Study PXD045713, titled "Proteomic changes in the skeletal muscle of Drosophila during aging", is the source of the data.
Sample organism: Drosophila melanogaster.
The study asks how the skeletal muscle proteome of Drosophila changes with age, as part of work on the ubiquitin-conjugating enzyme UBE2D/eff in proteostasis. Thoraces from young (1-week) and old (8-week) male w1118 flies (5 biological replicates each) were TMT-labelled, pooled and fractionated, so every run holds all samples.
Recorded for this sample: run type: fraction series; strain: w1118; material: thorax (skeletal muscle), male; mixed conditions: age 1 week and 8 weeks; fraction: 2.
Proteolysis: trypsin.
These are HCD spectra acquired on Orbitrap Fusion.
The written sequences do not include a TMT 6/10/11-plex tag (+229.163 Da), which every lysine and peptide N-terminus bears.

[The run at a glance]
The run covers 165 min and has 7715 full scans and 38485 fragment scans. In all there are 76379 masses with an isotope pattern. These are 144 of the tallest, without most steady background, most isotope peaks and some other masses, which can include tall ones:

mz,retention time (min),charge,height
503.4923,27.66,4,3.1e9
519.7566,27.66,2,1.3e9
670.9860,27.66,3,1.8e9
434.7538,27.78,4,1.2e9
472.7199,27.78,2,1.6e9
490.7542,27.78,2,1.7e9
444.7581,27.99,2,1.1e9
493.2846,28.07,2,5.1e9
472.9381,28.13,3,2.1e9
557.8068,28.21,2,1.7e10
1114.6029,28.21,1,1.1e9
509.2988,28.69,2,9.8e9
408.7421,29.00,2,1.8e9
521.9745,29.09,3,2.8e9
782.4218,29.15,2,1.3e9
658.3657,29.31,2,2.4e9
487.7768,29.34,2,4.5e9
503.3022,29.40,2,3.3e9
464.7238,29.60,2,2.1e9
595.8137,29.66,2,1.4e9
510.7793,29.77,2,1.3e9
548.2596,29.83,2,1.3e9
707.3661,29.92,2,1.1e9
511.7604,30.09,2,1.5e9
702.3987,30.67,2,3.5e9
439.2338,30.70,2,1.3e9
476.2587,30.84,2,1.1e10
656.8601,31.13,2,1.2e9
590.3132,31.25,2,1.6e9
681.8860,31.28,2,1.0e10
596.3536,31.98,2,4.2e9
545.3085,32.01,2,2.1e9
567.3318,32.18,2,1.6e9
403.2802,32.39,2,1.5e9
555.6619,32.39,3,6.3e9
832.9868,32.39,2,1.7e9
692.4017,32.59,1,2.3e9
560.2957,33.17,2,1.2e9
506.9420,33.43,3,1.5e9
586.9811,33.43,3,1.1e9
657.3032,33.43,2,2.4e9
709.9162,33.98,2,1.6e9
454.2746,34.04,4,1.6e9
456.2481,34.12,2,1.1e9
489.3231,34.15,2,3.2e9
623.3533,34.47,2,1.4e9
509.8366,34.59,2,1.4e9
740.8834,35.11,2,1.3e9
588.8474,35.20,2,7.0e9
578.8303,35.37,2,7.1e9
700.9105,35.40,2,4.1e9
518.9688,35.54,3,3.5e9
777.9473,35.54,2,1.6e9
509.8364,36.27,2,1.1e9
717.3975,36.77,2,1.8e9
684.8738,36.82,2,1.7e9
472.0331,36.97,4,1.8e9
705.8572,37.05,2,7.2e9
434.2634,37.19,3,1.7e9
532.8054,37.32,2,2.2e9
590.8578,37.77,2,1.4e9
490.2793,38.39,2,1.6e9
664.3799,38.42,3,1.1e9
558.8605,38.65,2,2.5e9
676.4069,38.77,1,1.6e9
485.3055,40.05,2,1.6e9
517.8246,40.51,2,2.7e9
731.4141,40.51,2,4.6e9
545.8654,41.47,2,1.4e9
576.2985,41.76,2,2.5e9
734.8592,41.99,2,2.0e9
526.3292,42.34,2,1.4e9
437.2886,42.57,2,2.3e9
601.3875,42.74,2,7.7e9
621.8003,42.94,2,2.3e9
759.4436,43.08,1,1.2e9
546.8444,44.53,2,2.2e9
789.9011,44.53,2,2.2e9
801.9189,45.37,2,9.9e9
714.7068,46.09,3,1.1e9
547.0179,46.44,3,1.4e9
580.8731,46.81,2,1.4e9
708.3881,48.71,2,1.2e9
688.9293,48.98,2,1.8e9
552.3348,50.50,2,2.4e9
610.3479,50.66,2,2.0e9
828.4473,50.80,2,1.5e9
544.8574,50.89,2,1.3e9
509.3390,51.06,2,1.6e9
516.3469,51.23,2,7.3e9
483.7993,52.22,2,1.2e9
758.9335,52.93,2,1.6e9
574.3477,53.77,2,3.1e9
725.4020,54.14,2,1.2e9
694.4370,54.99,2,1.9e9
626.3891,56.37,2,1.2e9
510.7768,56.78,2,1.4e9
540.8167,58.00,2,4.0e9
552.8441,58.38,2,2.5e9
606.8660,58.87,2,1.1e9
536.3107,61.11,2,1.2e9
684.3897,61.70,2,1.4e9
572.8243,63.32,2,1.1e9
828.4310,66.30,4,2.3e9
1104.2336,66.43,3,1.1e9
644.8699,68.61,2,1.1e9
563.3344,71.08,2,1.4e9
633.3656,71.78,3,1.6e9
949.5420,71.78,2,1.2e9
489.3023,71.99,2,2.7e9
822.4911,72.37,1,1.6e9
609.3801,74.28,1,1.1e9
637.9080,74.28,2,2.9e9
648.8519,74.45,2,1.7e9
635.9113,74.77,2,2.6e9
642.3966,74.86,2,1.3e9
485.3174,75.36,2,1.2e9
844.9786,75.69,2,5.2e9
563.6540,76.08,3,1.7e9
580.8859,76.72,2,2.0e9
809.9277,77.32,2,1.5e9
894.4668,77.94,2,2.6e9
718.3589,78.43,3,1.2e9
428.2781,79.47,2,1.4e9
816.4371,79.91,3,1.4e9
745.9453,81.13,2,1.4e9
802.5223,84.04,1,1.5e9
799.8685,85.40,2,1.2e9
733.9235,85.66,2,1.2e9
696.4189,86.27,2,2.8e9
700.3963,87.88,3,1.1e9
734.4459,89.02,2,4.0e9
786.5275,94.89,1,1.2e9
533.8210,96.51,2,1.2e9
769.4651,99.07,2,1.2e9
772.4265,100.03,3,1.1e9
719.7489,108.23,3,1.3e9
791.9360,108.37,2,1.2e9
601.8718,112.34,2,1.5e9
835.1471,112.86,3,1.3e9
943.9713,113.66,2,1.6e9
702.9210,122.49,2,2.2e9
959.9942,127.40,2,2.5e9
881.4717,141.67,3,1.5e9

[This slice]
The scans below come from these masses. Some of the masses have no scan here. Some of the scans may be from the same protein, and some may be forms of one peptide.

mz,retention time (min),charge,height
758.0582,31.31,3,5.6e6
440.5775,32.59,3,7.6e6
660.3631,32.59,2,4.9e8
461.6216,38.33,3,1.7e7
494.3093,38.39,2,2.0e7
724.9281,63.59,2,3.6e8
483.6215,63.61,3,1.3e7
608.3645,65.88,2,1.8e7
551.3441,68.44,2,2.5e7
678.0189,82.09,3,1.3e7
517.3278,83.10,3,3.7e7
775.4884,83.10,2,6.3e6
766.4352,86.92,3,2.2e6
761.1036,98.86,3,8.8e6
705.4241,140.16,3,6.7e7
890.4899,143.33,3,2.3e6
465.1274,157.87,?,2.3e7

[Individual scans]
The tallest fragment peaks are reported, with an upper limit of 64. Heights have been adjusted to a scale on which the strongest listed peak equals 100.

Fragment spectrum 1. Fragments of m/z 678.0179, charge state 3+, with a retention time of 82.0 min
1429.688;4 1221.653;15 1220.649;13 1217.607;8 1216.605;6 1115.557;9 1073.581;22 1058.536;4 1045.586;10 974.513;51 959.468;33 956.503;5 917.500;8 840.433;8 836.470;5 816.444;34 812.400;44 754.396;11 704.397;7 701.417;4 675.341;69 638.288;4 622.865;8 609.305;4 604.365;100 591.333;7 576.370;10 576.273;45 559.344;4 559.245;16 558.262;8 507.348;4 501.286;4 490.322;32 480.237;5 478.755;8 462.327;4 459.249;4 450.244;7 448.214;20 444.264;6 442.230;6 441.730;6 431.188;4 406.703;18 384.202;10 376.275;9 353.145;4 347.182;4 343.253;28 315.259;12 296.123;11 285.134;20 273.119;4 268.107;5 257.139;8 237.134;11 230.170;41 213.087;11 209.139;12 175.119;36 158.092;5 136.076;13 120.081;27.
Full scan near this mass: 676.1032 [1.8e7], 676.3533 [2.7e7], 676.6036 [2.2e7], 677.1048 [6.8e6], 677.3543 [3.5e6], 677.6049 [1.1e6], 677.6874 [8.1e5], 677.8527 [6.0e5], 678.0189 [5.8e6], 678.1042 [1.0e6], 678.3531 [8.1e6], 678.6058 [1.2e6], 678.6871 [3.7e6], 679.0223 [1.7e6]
Fragment ions:
175.119	y1
448.214	y4
576.273	y5
675.341	y6
812.400	y7
406.703	y7^2+
959.468	y8
480.237	y8^2+
1058.536	y9
1115.557	y10
1216.605	y11
343.253	b1
490.322	b2
604.365	b3
701.417	b4
816.444	b5
917.500	b6
974.513	b7
1073.581	b8
1220.649	b9
158.092	y1-NH3
273.119	y2-NH3
431.188	y4-NH3
558.262	y5-H2O
559.245	y5-NH3
956.503	b7-H2O
315.259	a1
462.327	a2
576.370	a3
1045.586	a8
209.139	internal HV-CO
213.087	internal PD
237.134	internal HV
257.139	internal FH-CO
285.134	internal FH
384.202	internal VFH
120.081	Imm-F
230.170	cleaved tag
1217.607	y11 M+1
1221.653	b9 M+1
Top candidate: LFNPDTGVFHVQGTDR (0.99)
Source protein: Short stop, isoform H (shot, A1Z9J3)

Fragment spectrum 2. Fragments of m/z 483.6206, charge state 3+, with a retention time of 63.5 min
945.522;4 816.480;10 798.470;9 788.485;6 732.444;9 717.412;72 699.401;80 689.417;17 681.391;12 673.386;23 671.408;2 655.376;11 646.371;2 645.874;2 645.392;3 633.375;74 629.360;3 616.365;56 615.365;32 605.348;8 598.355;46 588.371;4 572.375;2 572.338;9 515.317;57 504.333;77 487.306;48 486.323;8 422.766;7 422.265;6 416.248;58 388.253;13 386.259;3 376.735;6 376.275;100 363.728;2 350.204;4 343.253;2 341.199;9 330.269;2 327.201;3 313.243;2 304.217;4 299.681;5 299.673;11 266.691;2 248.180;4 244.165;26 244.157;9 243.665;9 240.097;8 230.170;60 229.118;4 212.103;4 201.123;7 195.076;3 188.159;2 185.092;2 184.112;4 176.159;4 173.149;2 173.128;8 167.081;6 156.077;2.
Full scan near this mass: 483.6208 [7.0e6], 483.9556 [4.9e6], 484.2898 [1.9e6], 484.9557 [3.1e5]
Fragment ions:
376.275	y1
504.333	y2
633.375	y3
732.444	y4
416.248	b1
515.317	b2
616.365	b3
717.412	b4
816.480	b5
945.522	b6
486.323	y2-H2O
487.306	y2-NH3
244.157	y2-NH3^2+
615.365	y3-H2O
598.355	b3-H2O
699.401	b4-H2O
798.470	b5-H2O
388.253	a1
588.371	a3
689.417	a4
788.485	a5
173.128	internal VT-CO
201.123	internal VT
229.118	internal VE
230.170	cleaved tag
Top candidate: WVTTVEQK (0.99)
Source protein: Short stop, isoform H (shot, A1Z9J3)

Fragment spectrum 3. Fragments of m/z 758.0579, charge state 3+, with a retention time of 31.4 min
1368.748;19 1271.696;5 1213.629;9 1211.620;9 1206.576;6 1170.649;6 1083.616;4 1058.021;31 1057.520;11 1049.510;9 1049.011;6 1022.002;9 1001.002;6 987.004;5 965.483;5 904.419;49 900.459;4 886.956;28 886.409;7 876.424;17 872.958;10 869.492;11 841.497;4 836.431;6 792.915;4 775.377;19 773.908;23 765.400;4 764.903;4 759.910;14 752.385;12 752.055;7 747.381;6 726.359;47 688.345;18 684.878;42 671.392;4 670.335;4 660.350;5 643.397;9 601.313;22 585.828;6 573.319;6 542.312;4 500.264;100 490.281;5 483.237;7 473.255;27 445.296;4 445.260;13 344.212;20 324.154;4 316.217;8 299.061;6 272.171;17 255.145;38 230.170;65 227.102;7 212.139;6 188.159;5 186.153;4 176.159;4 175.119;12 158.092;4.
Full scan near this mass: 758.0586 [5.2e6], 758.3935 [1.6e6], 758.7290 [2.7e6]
Fragment ions:
175.119	y1
272.171	y2
500.264	y4
726.359	y6
1083.616	y7
542.312	y7^2+
1170.649	y8
585.828	y8^2+
1271.696	y9
792.915	y12^2+
836.431	y13^2+
900.459	y14^2+
344.212	b1
473.255	b2
601.313	b3
688.345	b4
773.908	b10^2+
886.956	b12^2+
1001.002	b14^2+
158.092	y1-NH3
255.145	y2-NH3
483.237	y4-NH3
670.335	b4-H2O
764.903	b10-H2O^2+
765.400	b10-NH3^2+
316.217	a1
445.260	a2
573.319	a3
660.350	a4
752.055	precursor-H2O^3+
752.385	precursor-NH3^3+
227.102	internal PE
324.154	internal PEP
445.296	internal SK
643.397	internal TSKP
671.392	internal SKPE
230.170	cleaved tag
Top candidate: NEQSAEP(+15.99)TSKPEPMPR (0.70)
Source protein: Short stop, isoform H (shot, A1Z9J3), if the peptide is right

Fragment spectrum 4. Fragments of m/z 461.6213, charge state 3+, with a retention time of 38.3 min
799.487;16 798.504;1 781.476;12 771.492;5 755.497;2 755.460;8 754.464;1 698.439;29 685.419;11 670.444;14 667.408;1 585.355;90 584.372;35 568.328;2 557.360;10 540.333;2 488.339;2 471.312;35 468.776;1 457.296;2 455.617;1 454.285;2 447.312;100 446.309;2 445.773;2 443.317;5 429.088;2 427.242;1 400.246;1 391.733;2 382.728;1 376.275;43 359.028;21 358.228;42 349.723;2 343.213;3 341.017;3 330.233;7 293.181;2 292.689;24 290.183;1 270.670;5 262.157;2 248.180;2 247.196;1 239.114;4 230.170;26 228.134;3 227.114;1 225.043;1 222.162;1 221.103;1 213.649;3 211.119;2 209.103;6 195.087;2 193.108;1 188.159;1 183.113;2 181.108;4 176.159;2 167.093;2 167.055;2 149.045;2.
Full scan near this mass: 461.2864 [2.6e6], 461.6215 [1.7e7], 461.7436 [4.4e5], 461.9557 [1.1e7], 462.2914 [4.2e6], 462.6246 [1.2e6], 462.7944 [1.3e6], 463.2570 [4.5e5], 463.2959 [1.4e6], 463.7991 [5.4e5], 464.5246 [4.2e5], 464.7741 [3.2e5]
Fragment ions:
376.275	y1
447.312	y2
584.372	y3
292.689	y3^2+
685.419	y4
343.213	y4^2+
798.504	y5
358.228	b1
471.312	b2
585.355	b3
698.439	b4
799.487	b5
468.776	b6^2+
667.408	y4-H2O
454.285	b2-NH3
568.328	b3-NH3
781.476	b5-H2O
330.233	a1
443.317	a2
557.360	a3
670.444	a4
771.492	a5
455.617	precursor-H2O^3+
181.108	internal HA-CO
209.103	internal HA
211.119	internal TH-CO
221.103	internal TH-H2O
228.134	internal LN
239.114	internal TH
230.170	cleaved tag
Top candidate: QLNLTHAK (0.99)
Source protein: Short stop, isoform H (shot, A1Z9J3)

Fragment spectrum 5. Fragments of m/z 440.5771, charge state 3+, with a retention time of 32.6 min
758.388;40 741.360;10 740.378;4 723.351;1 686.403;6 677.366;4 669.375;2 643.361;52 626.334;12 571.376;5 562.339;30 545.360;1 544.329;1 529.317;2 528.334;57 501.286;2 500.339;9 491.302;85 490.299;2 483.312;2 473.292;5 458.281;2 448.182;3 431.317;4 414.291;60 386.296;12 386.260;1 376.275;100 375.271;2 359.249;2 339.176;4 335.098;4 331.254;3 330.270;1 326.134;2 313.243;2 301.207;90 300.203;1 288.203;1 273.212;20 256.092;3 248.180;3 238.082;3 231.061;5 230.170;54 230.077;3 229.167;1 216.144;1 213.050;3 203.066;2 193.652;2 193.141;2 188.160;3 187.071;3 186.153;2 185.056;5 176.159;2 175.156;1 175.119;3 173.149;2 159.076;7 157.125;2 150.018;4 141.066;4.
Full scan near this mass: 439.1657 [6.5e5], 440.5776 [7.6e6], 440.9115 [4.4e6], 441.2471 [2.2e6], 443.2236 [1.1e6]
Fragment ions:
376.275	y1
491.302	y2
562.339	y3
677.366	y4
301.207	b1
414.291	b2
528.334	b3
643.361	b4
758.388	b5
359.249	y1-NH3
473.292	y2-H2O
544.329	y3-H2O
626.334	b4-NH3
740.378	b5-H2O
741.360	b5-NH3
273.212	a1
386.296	a2
500.339	a3
159.076	internal DA-CO
187.071	internal DA
203.066	internal DD-CO
230.077	internal ND
231.061	internal DD
230.170	cleaved tag
Top candidate: ALNDDADK (0.99)
Source protein: Short stop, isoform H (shot, A1Z9J3)

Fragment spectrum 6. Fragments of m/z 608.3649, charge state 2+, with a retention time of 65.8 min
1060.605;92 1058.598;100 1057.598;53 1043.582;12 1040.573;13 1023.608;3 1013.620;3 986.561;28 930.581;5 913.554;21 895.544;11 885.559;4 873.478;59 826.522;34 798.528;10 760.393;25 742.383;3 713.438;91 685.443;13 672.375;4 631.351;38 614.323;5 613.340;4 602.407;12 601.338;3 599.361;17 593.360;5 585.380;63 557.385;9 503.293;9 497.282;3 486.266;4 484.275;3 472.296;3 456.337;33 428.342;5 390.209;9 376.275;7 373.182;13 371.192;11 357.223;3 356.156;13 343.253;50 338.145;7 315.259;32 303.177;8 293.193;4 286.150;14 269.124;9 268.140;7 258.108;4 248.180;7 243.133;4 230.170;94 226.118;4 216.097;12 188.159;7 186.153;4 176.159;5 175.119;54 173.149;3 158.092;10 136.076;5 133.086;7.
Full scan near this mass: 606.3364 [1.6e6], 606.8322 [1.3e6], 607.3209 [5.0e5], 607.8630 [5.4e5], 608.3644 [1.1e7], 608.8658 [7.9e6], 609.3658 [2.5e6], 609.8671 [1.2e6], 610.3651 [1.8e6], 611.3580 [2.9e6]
Fragment ions:
175.119	y1
303.177	y2
390.209	y3
503.293	y4
631.351	y5
760.393	y6
873.478	y7
343.253	b1
456.337	b2
585.380	b3
713.438	b4
826.522	b5
913.554	b6
158.092	y1-NH3
286.150	y2-NH3
373.182	y3-NH3
486.266	y4-NH3
613.340	y5-H2O
614.323	y5-NH3
742.383	y6-H2O
895.544	b6-H2O
1023.608	b7-H2O
315.259	a1
428.342	a2
557.385	a3
685.443	a4
798.528	a5
885.559	a6
599.361	precursor-H2O^2+
216.097	internal SQ
243.133	internal LE
258.108	internal EQ
371.192	internal LEQ
484.275	internal LEQL
230.170	cleaved tag
Top candidate: LLEQLSQR (0.99)
Source protein: Short stop, isoform H (shot, A1Z9J3)

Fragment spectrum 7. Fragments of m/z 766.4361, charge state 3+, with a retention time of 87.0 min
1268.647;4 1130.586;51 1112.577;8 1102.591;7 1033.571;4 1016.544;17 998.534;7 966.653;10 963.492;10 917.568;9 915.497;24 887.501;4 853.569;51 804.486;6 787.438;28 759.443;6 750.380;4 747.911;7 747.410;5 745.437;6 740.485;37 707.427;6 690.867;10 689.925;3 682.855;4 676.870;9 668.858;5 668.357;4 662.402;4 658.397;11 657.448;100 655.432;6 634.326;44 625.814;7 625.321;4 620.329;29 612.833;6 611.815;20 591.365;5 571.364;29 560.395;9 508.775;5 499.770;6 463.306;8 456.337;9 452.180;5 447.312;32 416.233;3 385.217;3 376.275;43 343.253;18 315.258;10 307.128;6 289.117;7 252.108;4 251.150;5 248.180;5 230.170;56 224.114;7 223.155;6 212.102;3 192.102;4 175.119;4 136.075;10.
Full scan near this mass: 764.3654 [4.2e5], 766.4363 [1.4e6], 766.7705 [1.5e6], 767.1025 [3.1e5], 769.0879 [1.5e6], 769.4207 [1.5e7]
Fragment ions:
376.275	y1
447.312	y2
560.395	y3
657.448	y4
804.486	y5
917.568	y6
343.253	b1
456.337	b2
571.364	b3
658.397	b4
787.438	b5
915.497	b6
1016.544	b7
1130.586	b8
634.326	b9^2+
690.867	b10^2+
747.410	b11^2+
740.485	y5-CH4SO
853.569	y6-CH4SO
966.653	y7-CH4SO
998.534	b7-H2O
1112.577	b8-H2O
625.321	b9-H2O^2+
625.814	b9-NH3^2+
315.258	a1
759.443	a5
887.501	a6
1102.591	a8
223.155	internal HI-CO
224.114	internal NH-CO
251.150	internal HI
252.108	internal NH
230.170	cleaved tag
747.911	b11^2+ M+1
Top candidate: IIDSEQTNHILM(+15.99)PLAK (0.99)
Source protein: Short stop, isoform H (shot, A1Z9J3)

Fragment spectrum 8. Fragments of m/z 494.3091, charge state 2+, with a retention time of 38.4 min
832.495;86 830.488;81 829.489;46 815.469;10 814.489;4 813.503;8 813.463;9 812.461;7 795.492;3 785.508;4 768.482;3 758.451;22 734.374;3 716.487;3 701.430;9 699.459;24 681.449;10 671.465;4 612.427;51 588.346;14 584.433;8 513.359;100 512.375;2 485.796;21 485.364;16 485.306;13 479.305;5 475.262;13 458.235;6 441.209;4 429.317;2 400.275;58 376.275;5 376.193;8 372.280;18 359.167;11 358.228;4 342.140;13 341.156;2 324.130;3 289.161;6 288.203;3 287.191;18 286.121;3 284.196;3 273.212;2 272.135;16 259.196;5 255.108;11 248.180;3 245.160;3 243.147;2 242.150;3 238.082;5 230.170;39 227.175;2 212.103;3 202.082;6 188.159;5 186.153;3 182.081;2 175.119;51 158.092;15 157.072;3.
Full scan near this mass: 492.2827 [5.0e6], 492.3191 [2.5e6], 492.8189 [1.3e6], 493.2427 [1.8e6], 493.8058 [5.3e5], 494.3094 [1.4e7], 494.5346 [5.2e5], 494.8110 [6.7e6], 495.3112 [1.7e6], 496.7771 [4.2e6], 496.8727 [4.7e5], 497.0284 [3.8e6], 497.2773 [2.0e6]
Fragment ions:
175.119	y1
289.161	y2
376.193	y3
475.262	y4
588.346	y5
701.430	y6
287.191	b1
400.275	b2
513.359	b3
612.427	b4
699.459	b5
813.503	b6
158.092	y1-NH3
272.135	y2-NH3
359.167	y3-NH3
458.235	y4-NH3
681.449	b5-H2O
795.492	b6-H2O
259.196	a1
372.280	a2
485.364	a3
584.433	a4
671.465	a5
785.508	a6
485.306	precursor-H2O^2+
485.796	precursor-NH3^2+
202.082	internal SN
227.175	internal LI
230.170	cleaved tag
Top candidate: GLIVSNR (0.85); alternatively GILVSNR (0.10)
The sequence fits with Ile and with Leu.
Source protein: Short stop, isoform H (shot, A1Z9J3)

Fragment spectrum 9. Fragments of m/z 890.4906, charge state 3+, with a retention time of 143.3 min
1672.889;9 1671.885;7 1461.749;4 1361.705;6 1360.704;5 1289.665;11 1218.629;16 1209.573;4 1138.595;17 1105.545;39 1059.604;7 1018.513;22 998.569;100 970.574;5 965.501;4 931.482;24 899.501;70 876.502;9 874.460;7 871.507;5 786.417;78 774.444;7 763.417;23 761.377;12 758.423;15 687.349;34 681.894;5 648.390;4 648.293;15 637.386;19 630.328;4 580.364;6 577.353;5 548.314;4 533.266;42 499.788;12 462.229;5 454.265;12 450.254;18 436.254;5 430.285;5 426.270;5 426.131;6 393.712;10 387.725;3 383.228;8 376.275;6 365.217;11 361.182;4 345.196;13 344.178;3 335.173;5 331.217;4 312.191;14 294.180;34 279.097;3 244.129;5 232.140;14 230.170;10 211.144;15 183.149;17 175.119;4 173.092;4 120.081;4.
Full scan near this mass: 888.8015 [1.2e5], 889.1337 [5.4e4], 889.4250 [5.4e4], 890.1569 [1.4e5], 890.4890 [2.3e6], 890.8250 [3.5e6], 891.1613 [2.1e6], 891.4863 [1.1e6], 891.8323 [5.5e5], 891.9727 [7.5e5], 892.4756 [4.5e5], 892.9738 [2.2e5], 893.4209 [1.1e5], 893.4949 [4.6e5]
Fragment ions:
175.119	y1
232.140	y2
361.182	y3
462.229	y4
533.266	y5
648.293	y6
761.377	y7
874.460	y8
931.482	y9
1018.513	y10
1105.545	y11
1218.629	y12
1289.665	y13
1360.704	y14
1461.749	y15
1671.885	y17
345.196	b1
630.328	b4
687.349	b5
786.417	b6
899.501	b7
998.569	b8
758.423	a6
871.507	a7
970.574	a8
173.092	internal TA
183.149	internal PL-CO
211.144	internal PL
244.129	internal TAA
294.180	internal PLT-H2O
312.191	internal PLT
383.228	internal PLTA
454.265	internal PLTAA
230.170	cleaved tag
1361.705	y14 M+1
1672.889	y17 M+1
Top candidate: DPSTGVIVPLTAAISSGLIDATEGR (0.99)
Source protein: Short stop, isoform H (shot, A1Z9J3)

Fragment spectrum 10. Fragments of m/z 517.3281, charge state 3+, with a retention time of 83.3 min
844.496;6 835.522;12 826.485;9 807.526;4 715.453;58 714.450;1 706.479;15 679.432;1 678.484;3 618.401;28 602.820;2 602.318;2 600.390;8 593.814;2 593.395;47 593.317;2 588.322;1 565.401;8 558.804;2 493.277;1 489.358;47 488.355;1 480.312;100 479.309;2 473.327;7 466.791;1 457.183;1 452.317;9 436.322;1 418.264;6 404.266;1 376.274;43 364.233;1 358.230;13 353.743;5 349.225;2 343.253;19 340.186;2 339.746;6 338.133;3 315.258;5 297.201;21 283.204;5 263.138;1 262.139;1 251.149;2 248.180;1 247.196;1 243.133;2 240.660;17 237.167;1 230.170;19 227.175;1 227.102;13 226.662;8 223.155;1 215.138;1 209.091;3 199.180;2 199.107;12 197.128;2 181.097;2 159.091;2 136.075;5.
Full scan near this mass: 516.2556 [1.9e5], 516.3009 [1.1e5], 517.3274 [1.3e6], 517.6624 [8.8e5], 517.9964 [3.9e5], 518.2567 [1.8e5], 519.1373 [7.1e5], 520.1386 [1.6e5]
Fragment ions:
376.274	y1
489.358	y2
618.401	y3
715.453	y4
358.230	y4^2+
844.496	y5
343.253	b1
480.312	b2
240.660	b2^2+
593.395	b3
297.201	b3^2+
706.479	b4
353.743	b4^2+
835.522	b5
418.264	b5^2+
466.791	b6^2+
600.390	y3-H2O
349.225	y4-H2O^2+
826.485	y5-H2O
315.258	a1
452.317	a2
565.401	a3
678.484	a4
807.526	a5
199.107	internal EP-CO
199.180	internal LL-CO
209.091	internal EP-H2O
215.138	internal LE-CO
223.155	internal HL-CO
227.102	internal EP
227.175	internal LL
243.133	internal LE
251.149	internal HL
340.186	internal LEP
364.233	internal HLL
493.277	internal HLLE
230.170	cleaved tag
Top candidate: LHLLEPELK (0.99)
Source protein: Short stop, isoform H (shot, A1Z9J3)

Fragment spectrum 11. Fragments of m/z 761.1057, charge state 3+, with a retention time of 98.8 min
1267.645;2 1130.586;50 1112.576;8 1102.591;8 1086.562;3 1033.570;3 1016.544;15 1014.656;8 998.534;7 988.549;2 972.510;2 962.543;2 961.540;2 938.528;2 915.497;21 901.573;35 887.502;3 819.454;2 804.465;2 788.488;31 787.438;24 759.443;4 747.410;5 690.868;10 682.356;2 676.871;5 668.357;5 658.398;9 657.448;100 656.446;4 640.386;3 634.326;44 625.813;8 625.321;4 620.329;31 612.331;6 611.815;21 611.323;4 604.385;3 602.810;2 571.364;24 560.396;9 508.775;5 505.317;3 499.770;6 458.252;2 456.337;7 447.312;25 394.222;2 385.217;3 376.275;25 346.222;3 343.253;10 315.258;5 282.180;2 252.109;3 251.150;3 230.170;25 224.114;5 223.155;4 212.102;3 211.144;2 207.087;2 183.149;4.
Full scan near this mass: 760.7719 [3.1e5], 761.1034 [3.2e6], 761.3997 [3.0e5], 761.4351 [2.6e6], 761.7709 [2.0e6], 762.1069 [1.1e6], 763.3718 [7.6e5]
Compared with scan 7, this peptide measures about 15.99 Da lighter. Shared peaks include scan 7's b8, b9^2+, b10^2+, b11^2+, y1, y2, y3 and y4. Shifted by that mass: scan 7's y5 to 788.488, y6 to 901.573.
Fragment ions:
376.275	y1
447.312	y2
560.396	y3
657.448	y4
788.488	y5
901.573	y6
1014.656	y7
343.253	b1
456.337	b2
571.364	b3
658.398	b4
787.438	b5
915.497	b6
1016.544	b7
1130.586	b8
1267.645	b9
634.326	b9^2+
690.868	b10^2+
747.410	b11^2+
640.386	b4-H2O
998.534	b7-H2O
1112.576	b8-H2O
625.321	b9-H2O^2+
625.813	b9-NH3^2+
682.356	b10-NH3^2+
315.258	a1
759.443	a5
887.502	a6
988.549	a7
1102.591	a8
183.149	internal PL-CO
211.144	internal PL
223.155	internal HI-CO
224.114	internal NH-CO
251.150	internal HI
252.109	internal NH
282.180	internal PLA
230.170	cleaved tag
Top candidate: IIDSEQTNHILMPLAK (0.99)
Source protein: Short stop, isoform H (shot, A1Z9J3)

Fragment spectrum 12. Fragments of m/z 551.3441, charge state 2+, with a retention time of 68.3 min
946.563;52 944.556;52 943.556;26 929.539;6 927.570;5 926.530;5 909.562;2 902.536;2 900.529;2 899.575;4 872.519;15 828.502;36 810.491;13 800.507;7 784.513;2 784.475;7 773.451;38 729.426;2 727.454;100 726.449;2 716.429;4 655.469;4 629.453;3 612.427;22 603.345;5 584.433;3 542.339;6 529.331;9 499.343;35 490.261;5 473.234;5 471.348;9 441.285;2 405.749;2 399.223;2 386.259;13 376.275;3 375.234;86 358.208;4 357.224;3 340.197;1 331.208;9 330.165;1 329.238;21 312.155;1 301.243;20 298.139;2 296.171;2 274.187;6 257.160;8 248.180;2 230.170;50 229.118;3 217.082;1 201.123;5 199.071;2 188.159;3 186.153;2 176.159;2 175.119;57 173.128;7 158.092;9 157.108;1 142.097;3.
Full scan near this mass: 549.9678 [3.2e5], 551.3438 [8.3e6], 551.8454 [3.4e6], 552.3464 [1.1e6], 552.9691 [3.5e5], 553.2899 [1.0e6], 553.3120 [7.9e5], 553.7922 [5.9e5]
Fragment ions:
175.119	y1
274.187	y2
375.234	y3
490.261	y4
603.345	y5
716.429	y6
773.451	y7
329.238	b1
386.259	b2
499.343	b3
612.427	b4
727.454	b5
828.502	b6
927.570	b7
157.108	y1-H2O
158.092	y1-NH3
257.160	y2-NH3
357.224	y3-H2O
358.208	y3-NH3
473.234	y4-NH3
810.491	b6-H2O
909.562	b7-H2O
301.243	a1
471.348	a3
584.433	a4
800.507	a6
899.575	a7
542.339	precursor-H2O^2+
173.128	internal TV-CO
199.071	internal DT-H2O
201.123	internal TV
217.082	internal DT
229.118	internal LD
312.155	internal LDT-H2O
330.165	internal LDT
399.223	internal GLLD
230.170	cleaved tag
Top candidate: VGLLDTVR (0.99)
Source protein: Short stop, isoform H (shot, A1Z9J3)

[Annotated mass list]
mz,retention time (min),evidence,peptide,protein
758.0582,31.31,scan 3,NEQSAEP(+15.99)TSKPEPMPR (uncertain),"shot, if the peptide is right"
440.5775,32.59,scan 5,ALNDDADK,shot
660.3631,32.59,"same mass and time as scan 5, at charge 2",ALNDDADK,shot
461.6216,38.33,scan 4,QLNLTHAK,shot
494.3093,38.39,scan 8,GLIVSNR,shot
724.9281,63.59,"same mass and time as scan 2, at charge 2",WVTTVEQK,shot
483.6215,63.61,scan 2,WVTTVEQK,shot
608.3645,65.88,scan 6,LLEQLSQR,shot
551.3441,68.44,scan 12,VGLLDTVR,shot
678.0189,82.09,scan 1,LFNPDTGVFHVQGTDR,shot
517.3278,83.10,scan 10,LHLLEPELK,shot
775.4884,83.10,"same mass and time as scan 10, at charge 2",LHLLEPELK,shot
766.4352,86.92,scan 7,IIDSEQTNHILM(+15.99)PLAK,shot
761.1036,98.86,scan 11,IIDSEQTNHILMPLAK,shot
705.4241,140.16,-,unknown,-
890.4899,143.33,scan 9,DPSTGVIVPLTAAISSGLIDATEGR,shot
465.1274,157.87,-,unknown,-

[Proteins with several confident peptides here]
- Scans 1, 2, 4, 5, 6, 7, 8, 9, 10, 11 and 12: 10 peptides of Short stop, isoform H (shot, A1Z9J3). These scans cover residues 994-1001, 1094-1102, 1375-1382, 2157-2172, 2526-2541, 3988-3995, 4270-4277, 4502-4508, 4886-4910 and 4958-4965 of its 8805 residues. Scan 3 may belong here too.